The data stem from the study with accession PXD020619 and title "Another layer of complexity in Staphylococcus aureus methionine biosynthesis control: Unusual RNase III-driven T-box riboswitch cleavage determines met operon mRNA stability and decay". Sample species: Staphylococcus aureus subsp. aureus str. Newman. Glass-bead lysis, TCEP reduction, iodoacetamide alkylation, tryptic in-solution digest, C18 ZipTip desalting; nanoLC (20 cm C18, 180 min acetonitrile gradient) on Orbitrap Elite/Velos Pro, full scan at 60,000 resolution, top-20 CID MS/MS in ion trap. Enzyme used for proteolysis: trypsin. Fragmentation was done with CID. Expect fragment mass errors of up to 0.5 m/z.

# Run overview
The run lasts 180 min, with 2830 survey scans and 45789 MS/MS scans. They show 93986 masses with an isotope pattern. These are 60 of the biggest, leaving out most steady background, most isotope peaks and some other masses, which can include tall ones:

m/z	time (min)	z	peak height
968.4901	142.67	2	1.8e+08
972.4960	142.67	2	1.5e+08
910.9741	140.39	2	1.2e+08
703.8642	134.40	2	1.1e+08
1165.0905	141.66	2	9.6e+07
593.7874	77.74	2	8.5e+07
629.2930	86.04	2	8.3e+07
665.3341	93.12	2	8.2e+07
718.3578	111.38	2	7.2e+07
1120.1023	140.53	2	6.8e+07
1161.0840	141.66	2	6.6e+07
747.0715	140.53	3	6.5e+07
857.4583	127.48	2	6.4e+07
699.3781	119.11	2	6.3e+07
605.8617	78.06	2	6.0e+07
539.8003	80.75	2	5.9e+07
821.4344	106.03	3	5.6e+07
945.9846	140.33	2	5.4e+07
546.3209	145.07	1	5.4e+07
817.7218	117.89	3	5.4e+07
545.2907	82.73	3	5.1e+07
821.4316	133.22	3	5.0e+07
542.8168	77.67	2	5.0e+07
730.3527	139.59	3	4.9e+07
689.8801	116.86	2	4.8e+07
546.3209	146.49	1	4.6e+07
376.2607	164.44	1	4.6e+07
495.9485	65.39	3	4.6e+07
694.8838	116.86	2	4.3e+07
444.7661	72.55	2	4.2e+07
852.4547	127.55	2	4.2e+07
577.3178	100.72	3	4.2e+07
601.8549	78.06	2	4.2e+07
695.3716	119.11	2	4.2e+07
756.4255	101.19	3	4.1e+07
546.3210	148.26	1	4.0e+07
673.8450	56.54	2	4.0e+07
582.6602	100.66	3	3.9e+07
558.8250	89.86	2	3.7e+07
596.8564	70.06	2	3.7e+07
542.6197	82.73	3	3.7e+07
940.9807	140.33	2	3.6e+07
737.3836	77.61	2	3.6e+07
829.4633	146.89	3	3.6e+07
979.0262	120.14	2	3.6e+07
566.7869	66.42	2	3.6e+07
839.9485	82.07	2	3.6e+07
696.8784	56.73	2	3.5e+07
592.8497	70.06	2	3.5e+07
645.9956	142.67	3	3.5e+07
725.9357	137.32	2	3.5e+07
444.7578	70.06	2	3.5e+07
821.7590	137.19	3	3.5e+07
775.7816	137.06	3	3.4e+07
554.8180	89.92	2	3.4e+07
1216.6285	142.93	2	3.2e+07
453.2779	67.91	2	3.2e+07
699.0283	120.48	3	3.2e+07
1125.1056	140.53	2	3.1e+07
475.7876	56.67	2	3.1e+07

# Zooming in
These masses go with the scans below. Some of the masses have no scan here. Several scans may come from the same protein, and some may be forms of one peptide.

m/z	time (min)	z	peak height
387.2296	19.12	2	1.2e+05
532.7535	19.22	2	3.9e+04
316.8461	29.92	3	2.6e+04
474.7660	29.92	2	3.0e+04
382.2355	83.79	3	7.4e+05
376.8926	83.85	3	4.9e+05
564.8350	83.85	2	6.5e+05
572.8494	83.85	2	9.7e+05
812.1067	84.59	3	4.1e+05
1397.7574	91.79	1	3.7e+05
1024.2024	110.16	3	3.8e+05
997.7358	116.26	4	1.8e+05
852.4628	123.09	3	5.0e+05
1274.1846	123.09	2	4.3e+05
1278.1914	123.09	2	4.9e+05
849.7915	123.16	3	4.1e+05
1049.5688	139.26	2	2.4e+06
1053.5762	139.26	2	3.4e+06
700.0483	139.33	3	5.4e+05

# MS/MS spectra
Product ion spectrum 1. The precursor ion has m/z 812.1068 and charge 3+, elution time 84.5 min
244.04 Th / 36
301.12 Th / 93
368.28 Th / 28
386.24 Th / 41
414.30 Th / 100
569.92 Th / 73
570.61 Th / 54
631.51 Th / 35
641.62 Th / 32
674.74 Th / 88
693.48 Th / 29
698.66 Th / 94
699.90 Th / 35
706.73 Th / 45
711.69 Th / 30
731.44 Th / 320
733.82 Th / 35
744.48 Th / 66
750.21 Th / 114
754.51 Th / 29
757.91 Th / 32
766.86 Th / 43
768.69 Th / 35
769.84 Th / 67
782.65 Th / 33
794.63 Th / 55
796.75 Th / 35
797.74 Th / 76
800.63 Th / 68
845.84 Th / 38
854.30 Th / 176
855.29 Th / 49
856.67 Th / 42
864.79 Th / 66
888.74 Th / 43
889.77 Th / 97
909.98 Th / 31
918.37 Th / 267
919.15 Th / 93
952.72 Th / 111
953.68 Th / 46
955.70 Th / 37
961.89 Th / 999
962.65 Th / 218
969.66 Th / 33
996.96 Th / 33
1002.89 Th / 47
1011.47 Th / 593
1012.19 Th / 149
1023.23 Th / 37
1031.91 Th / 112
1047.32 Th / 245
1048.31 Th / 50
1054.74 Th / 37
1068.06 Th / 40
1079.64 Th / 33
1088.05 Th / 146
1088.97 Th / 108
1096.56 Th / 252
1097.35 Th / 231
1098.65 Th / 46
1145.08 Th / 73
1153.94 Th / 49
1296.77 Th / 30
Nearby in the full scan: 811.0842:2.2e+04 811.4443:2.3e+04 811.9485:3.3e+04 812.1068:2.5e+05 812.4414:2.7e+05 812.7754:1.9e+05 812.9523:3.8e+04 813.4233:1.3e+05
Annotated peaks: y7 (782.65); y14²⁺ (750.21); y16²⁺ +AH (854.30); y17²⁺ +A (889.77); y19²⁺ +SG (961.89); y20²⁺ +V (1011.47); y20³⁺ (674.74); y22³⁺ +GL (731.44); b2 +(cam)-AD (244.04); b3 +G (301.12); b4 +L (414.30); b14 (1296.77); b21²⁺ (1031.91); b22²⁺ +I (1088.05); y19-H2O²⁺ (952.72); b10-H2O or y18²⁺ (918.37); y22²⁺ or a12 (1096.56)
Top hit: (cam)-ADGLVSGAAHSTGDTVRPALQIIK
Reliability: good, 85%
Alternatives: something unlisted [speculative, 15%]

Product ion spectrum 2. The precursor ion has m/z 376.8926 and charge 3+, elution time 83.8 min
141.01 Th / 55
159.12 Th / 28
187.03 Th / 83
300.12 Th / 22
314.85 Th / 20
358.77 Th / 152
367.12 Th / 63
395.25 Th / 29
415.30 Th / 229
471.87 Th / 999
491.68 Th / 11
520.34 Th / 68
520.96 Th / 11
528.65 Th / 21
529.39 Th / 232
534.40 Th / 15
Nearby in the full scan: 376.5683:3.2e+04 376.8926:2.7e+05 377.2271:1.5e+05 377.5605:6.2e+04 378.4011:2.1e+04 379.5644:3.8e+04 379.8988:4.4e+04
Annotated peaks: y6²⁺ (358.77); y7²⁺ +L (415.30); y8²⁺ +L (471.87); y9²⁺ +D (529.39); b2 +AD (187.03); b3 +L (300.12); y9-H2O²⁺ (520.34); b4-H2O (395.25); a2 (159.12)
Top hit: ADLLNVLKDK
Reliability: firm, 99%

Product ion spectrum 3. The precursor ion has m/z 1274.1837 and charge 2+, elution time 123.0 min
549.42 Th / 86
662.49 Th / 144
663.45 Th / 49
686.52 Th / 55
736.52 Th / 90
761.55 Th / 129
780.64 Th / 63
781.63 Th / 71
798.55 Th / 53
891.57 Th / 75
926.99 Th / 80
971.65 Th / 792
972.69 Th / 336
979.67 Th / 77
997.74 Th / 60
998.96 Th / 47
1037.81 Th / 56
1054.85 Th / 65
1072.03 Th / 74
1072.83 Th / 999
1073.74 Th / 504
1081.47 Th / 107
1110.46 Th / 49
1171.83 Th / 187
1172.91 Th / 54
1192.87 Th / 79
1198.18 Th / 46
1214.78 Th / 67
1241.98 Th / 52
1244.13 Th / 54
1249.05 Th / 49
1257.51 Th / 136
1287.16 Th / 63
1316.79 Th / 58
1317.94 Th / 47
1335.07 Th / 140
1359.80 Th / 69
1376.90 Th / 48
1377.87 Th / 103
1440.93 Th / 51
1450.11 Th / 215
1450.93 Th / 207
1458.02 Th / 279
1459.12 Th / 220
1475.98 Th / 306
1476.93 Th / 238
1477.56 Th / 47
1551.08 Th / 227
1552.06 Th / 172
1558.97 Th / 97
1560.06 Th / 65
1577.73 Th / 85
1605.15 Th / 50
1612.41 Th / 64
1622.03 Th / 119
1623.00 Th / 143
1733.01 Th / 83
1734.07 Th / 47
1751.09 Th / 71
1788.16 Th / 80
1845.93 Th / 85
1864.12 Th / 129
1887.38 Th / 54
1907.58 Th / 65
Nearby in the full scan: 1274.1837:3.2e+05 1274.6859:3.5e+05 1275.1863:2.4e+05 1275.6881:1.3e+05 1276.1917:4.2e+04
Annotated peaks: y5 (549.42); y6 +L (662.49); y7 +V (761.55); y9 +PI (971.65); y10 +T (1072.83); y11 +V (1171.83); y12 +Y (1335.07); y13 +D (1450.11); y14 +T (1551.08); y15 +A (1622.03); b8 (798.55); b10 +QA (997.74); b13 +TDY (1376.90); b14 +V (1475.98); y10-H2O (1054.85); y16-NH3 (1733.01); y19-H2O²⁺ (1037.81); b8-H2O (780.64); b8-NH3 (781.63); b10-H2O (979.67); b13-NH3 (1359.80); b14-H2O (1458.02); b15-H2O (1558.97); y6 isotope (663.45); y9 isotope (972.69); y10 isotope (1073.74); y11 isotope (1172.91); y13 isotope (1450.93); b14-H2O isotope (1459.12); b14 isotope (1476.93); y14 isotope (1552.06); y15 isotope (1623.00); y16-NH3 isotope (1734.07)
Top hit: VLTAATQLQATDYVTPIVLGDETK
Reliability: good, 90%

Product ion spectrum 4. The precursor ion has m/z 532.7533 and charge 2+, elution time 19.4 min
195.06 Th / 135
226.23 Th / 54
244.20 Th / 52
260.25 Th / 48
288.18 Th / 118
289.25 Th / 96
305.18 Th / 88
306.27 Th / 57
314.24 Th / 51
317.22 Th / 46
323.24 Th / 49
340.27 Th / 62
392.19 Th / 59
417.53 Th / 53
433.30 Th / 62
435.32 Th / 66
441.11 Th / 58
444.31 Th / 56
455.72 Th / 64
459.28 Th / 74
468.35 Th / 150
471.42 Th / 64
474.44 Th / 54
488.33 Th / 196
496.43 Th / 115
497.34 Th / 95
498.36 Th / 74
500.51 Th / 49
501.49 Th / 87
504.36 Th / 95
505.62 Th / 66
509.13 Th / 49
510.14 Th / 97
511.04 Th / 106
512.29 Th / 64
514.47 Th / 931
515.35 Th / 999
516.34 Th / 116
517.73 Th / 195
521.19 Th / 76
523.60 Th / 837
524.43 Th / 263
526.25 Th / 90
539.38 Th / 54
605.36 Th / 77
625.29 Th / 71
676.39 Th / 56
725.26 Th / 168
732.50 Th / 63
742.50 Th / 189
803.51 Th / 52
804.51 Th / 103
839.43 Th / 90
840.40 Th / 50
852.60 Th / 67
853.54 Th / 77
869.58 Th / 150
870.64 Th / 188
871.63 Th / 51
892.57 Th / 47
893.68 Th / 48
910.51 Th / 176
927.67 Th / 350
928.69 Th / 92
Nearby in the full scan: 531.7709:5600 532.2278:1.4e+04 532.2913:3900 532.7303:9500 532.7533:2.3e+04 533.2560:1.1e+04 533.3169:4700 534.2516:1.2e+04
Annotated peaks: y2 +AK(+8) (226.23); y3 +N (340.27); y4 +W (526.25); y6 +SE (742.50); y7 +Q (870.64); y8 +G (927.67); b2 +HG (195.06); b5 +QSE (539.38); b7 +WN (839.43); b8 +A (910.51); y7-H2O (852.60); y7-NH3 (853.54); b3-H2O (305.18); b4-H2O (392.19); b5-H2O (521.19); b8-H2O (892.57); prec-H2O²⁺ (523.60); b7 isotope (840.40); y7 isotope (871.63); y8 isotope (928.69)
Top hit: HGQSEWNAK(+8)
Reliability: firm, 99%

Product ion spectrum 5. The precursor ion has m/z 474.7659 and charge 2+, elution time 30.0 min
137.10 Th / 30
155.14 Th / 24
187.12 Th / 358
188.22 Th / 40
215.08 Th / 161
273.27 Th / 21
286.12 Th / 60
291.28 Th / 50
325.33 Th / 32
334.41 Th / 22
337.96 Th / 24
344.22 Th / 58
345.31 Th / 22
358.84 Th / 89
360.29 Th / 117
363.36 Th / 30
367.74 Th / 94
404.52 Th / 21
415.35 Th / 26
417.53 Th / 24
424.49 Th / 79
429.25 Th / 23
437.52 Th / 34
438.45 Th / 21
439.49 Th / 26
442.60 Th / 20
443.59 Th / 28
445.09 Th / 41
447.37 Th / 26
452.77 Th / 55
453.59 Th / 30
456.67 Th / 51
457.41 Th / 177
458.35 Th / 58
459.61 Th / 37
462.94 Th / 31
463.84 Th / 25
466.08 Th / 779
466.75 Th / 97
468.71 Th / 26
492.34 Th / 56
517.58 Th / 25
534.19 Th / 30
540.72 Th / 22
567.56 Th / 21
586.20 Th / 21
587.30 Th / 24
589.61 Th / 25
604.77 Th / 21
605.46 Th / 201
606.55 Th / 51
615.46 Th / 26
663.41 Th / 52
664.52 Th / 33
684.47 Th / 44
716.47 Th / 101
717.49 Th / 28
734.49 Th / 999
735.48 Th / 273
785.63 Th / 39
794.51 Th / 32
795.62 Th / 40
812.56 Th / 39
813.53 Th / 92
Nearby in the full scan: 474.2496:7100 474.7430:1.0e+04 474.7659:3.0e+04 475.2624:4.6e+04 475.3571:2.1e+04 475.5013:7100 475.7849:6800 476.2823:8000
Annotated peaks: y1 +K(+8) (155.14); y3 +AH (363.36); y4 +E (492.34); y5 +I (605.46); y6 +E (734.49); y6²⁺ (367.74); b2 +TI (215.08); b3 +E (344.22); b4 +I (457.41); b7 +EAH (794.51); y6-H2O (716.47); y6-H2O²⁺ (358.84); a2 (187.12); prec-H2O²⁺ (466.08); prec-NH3²⁺ (466.75); b4 isotope (458.35); y5 isotope (606.55); y6 isotope (735.48)
Top hit: TIEIEAHK(+8)
Reliability: firm, 99%

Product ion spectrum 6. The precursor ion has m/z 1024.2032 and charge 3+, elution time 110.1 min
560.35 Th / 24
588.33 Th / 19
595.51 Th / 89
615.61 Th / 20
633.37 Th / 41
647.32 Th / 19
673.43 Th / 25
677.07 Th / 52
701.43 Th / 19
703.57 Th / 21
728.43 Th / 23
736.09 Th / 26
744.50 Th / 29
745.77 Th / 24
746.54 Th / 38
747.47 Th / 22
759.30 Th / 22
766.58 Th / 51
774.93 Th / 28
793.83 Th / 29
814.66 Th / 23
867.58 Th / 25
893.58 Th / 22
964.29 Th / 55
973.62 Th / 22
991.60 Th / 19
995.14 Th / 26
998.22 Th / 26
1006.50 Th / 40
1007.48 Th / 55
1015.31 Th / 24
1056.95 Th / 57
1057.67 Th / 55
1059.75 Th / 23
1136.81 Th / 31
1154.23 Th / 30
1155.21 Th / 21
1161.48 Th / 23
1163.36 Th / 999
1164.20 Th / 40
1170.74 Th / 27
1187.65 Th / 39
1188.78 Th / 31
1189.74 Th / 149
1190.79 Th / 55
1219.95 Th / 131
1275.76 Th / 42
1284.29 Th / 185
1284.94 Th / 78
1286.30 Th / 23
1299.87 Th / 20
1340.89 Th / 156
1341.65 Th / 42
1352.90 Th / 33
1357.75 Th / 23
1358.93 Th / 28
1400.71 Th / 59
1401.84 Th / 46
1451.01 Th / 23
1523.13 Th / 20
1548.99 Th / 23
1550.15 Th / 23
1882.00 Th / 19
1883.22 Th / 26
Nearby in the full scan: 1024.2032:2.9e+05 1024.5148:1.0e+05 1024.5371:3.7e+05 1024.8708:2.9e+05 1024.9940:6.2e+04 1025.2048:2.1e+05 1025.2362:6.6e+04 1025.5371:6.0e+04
Annotated peaks: y6 (766.58); y7 +T (867.58); y11 (1189.74); y11²⁺ (595.51); y12 +Y (1352.90); y12²⁺ (677.07); y14 +PV (1548.99); y14²⁺ (774.93); y17²⁺ +IK(+8)E (964.29); y21²⁺ (1163.36); y22²⁺ +I (1219.95); y23²⁺ +E (1284.29); y24²⁺ +I (1340.89); y26²⁺ +GY (1451.01); b6 (633.37); b7 +I (746.54); b17 (1882.00); b7-H2O (728.43); b7 isotope (747.47); y11 isotope (1190.79); y14 isotope (1550.15)
Top hit: VAGYIEIPDADIK(+8)EPVYPGPATPEQLNR(+10)
Reliability: good, 90%

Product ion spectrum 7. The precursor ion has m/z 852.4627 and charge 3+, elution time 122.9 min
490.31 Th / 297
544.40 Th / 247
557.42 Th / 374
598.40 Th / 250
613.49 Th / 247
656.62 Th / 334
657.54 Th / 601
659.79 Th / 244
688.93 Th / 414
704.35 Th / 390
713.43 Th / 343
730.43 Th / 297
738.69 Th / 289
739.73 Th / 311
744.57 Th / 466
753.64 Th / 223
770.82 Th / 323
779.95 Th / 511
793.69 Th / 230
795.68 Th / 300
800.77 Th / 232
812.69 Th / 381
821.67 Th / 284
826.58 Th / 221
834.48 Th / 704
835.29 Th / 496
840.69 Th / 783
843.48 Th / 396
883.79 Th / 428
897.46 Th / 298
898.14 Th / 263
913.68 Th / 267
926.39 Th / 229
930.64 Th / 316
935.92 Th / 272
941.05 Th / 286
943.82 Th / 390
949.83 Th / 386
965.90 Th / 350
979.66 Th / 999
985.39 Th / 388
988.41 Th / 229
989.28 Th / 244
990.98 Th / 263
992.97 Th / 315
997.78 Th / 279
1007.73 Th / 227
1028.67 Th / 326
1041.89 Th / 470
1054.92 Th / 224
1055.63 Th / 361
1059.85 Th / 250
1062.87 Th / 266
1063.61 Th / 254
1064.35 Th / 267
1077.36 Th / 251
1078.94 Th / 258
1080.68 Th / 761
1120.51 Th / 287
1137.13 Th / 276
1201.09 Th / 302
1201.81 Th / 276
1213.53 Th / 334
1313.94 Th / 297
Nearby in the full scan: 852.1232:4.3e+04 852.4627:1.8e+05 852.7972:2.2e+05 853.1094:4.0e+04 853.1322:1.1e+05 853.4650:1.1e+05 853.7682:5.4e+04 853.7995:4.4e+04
Compared with scan 3, the neutral mass is about 8.01 Da heavier. Recurring here: scan 3's b10. Moved by the same mass: that scan's y9 to 979.66, y10 to 1080.68.
Annotated peaks: y9 (979.66); y10 +T (1080.68); y14²⁺ (779.95); b10 (997.78); b13²⁺ +TDY (688.93); b14²⁺ +V (738.69); b18²⁺ (943.82); b20²⁺ +LG (1028.67); b23²⁺ +DET (1201.09); y10-NH3 (1063.61); b12-H2O²⁺ (598.40); b6 or y5 (557.42); b21-H2O²⁺ or y20-H2O²⁺ (1077.36)
Top hit: VLTAATQLQATDYVTPIVLGDETK(+8)
Reliability: good, 90%

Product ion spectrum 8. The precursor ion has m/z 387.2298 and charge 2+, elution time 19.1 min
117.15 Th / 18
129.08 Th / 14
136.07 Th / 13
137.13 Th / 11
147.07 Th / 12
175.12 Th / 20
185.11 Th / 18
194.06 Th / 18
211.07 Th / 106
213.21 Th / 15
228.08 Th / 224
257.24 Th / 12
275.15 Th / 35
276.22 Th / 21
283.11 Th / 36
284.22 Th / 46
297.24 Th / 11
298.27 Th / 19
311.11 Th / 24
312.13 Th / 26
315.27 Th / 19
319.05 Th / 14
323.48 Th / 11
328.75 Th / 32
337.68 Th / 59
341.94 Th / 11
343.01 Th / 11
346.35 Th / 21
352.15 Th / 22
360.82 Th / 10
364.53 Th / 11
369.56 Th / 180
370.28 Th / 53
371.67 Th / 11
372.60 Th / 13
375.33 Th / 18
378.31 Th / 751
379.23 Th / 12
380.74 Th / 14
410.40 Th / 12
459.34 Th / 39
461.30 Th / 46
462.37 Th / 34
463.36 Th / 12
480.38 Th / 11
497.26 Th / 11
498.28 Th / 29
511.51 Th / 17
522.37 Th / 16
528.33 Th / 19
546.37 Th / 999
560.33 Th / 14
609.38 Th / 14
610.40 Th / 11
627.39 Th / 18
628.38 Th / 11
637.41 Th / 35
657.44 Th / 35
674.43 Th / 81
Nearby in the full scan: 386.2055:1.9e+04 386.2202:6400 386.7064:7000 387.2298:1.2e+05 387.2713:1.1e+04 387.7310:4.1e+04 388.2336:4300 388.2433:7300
Annotated peaks: y2 +QK (275.15); y3 +A (346.35); y4 +L (459.34); y5 +S (546.37); y6 +Q (674.43); y6²⁺ (337.68); b2 +VQ (228.08); y6-NH3 (657.44); b2-NH3 (211.07); prec-H2O²⁺ (378.31)
Top hit: VQSLAQK
Reliability: firm, 99%

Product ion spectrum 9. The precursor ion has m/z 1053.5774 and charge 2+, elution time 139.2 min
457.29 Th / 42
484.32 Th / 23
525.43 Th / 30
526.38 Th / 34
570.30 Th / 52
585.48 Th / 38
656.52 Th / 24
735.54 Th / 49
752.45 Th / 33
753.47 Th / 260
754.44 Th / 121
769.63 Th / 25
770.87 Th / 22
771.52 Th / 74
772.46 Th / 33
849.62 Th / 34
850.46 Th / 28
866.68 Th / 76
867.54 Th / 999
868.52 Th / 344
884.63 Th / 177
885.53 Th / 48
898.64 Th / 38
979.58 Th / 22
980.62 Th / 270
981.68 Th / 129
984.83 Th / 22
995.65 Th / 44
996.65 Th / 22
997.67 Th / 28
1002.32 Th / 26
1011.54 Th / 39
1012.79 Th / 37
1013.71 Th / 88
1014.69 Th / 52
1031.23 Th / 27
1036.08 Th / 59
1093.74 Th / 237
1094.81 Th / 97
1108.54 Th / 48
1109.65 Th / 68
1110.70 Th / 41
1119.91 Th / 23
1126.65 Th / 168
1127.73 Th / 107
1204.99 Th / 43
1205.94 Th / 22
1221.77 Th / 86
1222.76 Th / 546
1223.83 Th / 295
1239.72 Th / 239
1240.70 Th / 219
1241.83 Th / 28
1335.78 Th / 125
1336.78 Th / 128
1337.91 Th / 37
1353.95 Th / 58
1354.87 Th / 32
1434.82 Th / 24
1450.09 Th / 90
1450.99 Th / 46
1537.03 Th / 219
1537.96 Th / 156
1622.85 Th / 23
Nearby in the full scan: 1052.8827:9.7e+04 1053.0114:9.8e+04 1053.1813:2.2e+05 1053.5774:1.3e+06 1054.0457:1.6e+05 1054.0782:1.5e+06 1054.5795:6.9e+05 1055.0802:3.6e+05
Annotated peaks: y4 (484.32); y5 +T (585.48); y6 +A (656.52); y8 +NP (867.54); y9 +I (980.62); y10 +L (1093.74); y11 +E (1222.76); y14 +SNI (1537.03); b4 (457.29); b5 +I (570.30); b7 +SN (771.52); b8 +I (884.63); b9 +E (1013.71); b10 +L (1126.65); b11 +I (1239.72); b15 (1622.85); y7-H2O (735.54); y8-H2O (849.62); b8-H2O (866.68); b9-H2O (995.65); b10-NH3 (1109.65); b11-H2O (1221.77); b12-NH3 (1336.78); y7 or b7-H2O (753.47); y12 or b12-H2O (1335.78); b7 isotope (772.46); y8 isotope (868.52); b8 isotope (885.53); y9 isotope (981.68); b9 isotope (1014.69); y10 isotope (1094.81); b10-NH3 isotope (1110.70); b10 isotope (1127.73); y11 isotope (1223.83); b11 isotope (1240.70); b12-NH3 isotope (1337.91); y14 isotope (1537.96)
Top hit: LDLDISNIELINPATSELK(+8)
Reliability: firm, 99%

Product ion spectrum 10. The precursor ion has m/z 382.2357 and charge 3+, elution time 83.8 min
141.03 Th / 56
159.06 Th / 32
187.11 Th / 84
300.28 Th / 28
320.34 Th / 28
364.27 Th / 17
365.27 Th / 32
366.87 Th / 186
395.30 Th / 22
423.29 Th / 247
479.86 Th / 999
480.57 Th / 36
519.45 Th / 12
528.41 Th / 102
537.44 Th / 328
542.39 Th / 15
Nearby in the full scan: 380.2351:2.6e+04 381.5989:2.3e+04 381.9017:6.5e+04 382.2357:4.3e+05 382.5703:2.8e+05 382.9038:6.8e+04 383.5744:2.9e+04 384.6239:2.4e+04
Compared with scan 2, this peptide measures about 16.03 Da heavier. Recurring here: that scan's b2 and b3. Moved by the same mass, divided by the ion's charge: scan 2's y6²⁺ to 366.87, y7²⁺ to 423.29, y8²⁺ to 479.86, y9²⁺ to 537.44.
Annotated peaks: y4 (519.45); y6²⁺ +NV (366.87); y7²⁺ +L (423.29); y8²⁺ +L (479.86); y8³⁺ (320.34); y9²⁺ +D (537.44); b2 +AD (187.11); b3 +L (300.28); y9-H2O²⁺ (528.41); b4-H2O (395.30); a2 (159.06)
Top hit: ADLLNVLK(+8)DK(+8)
Reliability: firm, 99%

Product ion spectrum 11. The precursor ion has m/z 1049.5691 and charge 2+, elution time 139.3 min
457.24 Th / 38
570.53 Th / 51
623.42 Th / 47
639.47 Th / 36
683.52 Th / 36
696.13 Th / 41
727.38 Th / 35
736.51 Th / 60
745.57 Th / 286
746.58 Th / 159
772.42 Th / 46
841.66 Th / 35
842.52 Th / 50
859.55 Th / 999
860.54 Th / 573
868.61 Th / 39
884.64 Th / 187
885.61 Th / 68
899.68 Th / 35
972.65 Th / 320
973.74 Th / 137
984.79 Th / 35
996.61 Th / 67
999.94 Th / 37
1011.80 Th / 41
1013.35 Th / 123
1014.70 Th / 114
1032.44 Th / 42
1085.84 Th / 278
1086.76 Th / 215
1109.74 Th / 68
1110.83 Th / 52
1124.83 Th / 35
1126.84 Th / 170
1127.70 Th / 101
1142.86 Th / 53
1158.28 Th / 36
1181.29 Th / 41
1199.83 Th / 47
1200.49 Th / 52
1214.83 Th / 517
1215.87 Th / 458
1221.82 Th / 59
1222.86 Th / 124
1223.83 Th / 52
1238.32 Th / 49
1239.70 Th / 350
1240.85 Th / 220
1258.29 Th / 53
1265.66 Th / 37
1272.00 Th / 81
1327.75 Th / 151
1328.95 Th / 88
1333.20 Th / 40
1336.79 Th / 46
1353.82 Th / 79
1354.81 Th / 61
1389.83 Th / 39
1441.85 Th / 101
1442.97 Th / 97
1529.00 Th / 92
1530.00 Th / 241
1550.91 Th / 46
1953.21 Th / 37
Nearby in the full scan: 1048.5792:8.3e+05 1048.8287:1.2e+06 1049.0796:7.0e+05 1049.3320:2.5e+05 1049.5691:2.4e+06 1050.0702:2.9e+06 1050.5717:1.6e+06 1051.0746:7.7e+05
Compared with scan 9, this peptide measures about 8.02 Da lighter. The peaks in common include that scan's b4, b5, b8, b9, b10 and b11. Moved by the same mass: that scan's y8 to 859.55, y9 to 972.65, y10 to 1085.84, y11 to 1214.83, y14 to 1529.00.
Annotated peaks: y7 (745.57); y8 +N (859.55); y9 +I (972.65); y10 +L (1085.84); y11 +E (1214.83); y12 +I (1327.75); y13 +N (1441.85); y14 +S (1529.00); b4 (457.24); b5 +I (570.53); b8 +SNI (884.64); b9 +E (1013.35); b10 +L (1126.84); b11 +I (1239.70); b12 +N (1353.82); y8-H2O (841.66); y8-NH3 (842.52); b6-H2O (639.47); b9-NH3 (996.61); b10-NH3 (1109.74); b11-H2O (1221.82); b11-NH3 (1222.86); b12-NH3 (1336.79); y7 isotope (746.58); y8 isotope (860.54); b8 isotope (885.61); y9 isotope (973.74); y10 isotope (1086.76); b10-NH3 isotope (1110.83); b10 isotope (1127.70); y11 isotope (1215.87); b11-NH3 isotope (1223.83); b11 isotope (1240.85); y12 isotope (1328.95); b12 isotope (1354.81); y13 isotope (1442.97)
Top hit: LDLDISNIELINPATSELK
Reliability: firm, 99%

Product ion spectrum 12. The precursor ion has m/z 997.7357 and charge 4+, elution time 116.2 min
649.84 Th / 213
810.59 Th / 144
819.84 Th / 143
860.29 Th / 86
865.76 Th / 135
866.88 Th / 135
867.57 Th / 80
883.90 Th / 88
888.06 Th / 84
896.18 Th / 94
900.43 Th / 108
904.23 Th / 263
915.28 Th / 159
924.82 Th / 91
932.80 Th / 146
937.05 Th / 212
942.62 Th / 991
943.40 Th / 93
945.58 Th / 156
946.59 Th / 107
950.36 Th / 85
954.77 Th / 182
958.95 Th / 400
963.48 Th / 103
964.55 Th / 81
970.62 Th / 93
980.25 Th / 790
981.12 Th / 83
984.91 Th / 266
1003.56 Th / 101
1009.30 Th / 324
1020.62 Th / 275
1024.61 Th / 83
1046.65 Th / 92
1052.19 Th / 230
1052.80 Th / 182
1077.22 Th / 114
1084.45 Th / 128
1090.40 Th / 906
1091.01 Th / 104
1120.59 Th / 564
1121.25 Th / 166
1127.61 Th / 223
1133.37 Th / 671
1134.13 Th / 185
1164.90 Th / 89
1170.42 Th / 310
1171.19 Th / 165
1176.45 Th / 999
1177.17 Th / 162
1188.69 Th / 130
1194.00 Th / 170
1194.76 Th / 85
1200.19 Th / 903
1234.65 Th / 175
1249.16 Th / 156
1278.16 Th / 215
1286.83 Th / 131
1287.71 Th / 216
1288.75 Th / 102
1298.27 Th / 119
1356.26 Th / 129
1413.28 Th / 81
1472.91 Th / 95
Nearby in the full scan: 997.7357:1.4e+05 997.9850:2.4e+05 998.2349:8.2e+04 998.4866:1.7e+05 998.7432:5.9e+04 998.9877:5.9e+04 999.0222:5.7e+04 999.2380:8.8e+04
Annotated peaks: y17²⁺ (1020.62); y18²⁺ +I (1077.22); y19²⁺ +S (1120.59); y20²⁺ +I (1177.17); y22²⁺ +QN (1298.27); y24²⁺ +DD (1413.28); y24³⁺ (942.62); y25³⁺ +L (980.25); y26³⁺ +S (1009.30); y28³⁺ +NE (1090.40); y29³⁺ +E (1133.37); y30³⁺ +E (1176.45); y31³⁺ +A (1200.19); b9 (963.48); b9 isotope (964.55)
Top hit: GVSFAEENESLDDQNISIAGHTFIDR(+10)PNYQFTNLK(+8)
Reliability: firm, 99%

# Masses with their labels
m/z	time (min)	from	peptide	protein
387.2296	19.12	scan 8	VQSLAQK	pta
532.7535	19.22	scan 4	HGQSEWNAK(+8)	gpmA
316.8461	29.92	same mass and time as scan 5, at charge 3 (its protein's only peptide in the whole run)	TIEIEAHK(+8)	ribB (rests on one peptide)
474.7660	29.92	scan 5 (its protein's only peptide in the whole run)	TIEIEAHK(+8)	ribB (rests on one peptide)
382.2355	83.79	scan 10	ADLLNVLK(+8)DK(+8)	pta
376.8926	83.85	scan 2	ADLLNVLKDK	pta
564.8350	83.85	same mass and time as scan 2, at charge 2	ADLLNVLKDK	pta
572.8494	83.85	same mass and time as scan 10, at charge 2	ADLLNVLK(+8)DK(+8)	pta
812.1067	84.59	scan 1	(cam)-ADGLVSGAAHSTGDTVRPALQIIK	pta
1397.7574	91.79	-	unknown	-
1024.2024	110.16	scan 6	VAGYIEIPDADIK(+8)EPVYPGPATPEQLNR(+10)	srtA
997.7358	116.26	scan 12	GVSFAEENESLDDQNISIAGHTFIDR(+10)PNYQFTNLK(+8)	srtA
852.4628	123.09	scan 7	VLTAATQLQATDYVTPIVLGDETK(+8)	pta
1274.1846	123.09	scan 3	VLTAATQLQATDYVTPIVLGDETK	pta
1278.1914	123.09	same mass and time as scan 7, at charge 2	VLTAATQLQATDYVTPIVLGDETK(+8)	pta
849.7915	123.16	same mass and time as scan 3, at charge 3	VLTAATQLQATDYVTPIVLGDETK	pta
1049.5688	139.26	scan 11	LDLDISNIELINPATSELK	pta
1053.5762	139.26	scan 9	LDLDISNIELINPATSELK(+8)	pta
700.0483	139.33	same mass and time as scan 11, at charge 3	LDLDISNIELINPATSELK	pta

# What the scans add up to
- Scans 1, 2, 3, 7, 8, 9, 10 and 11: 5 peptides of Phosphate acetyltransferase (pta, P65862). These scans cover residues 2-11, 29-78 and 118-141 of its 328 residues.
- Scans 6 and 12: 2 peptides of Sortase A, peptide LPXTG peptidoglycan transferase (srtA, A0A0H3KAK1). These scans cover residues 72-134 of its 206 residues.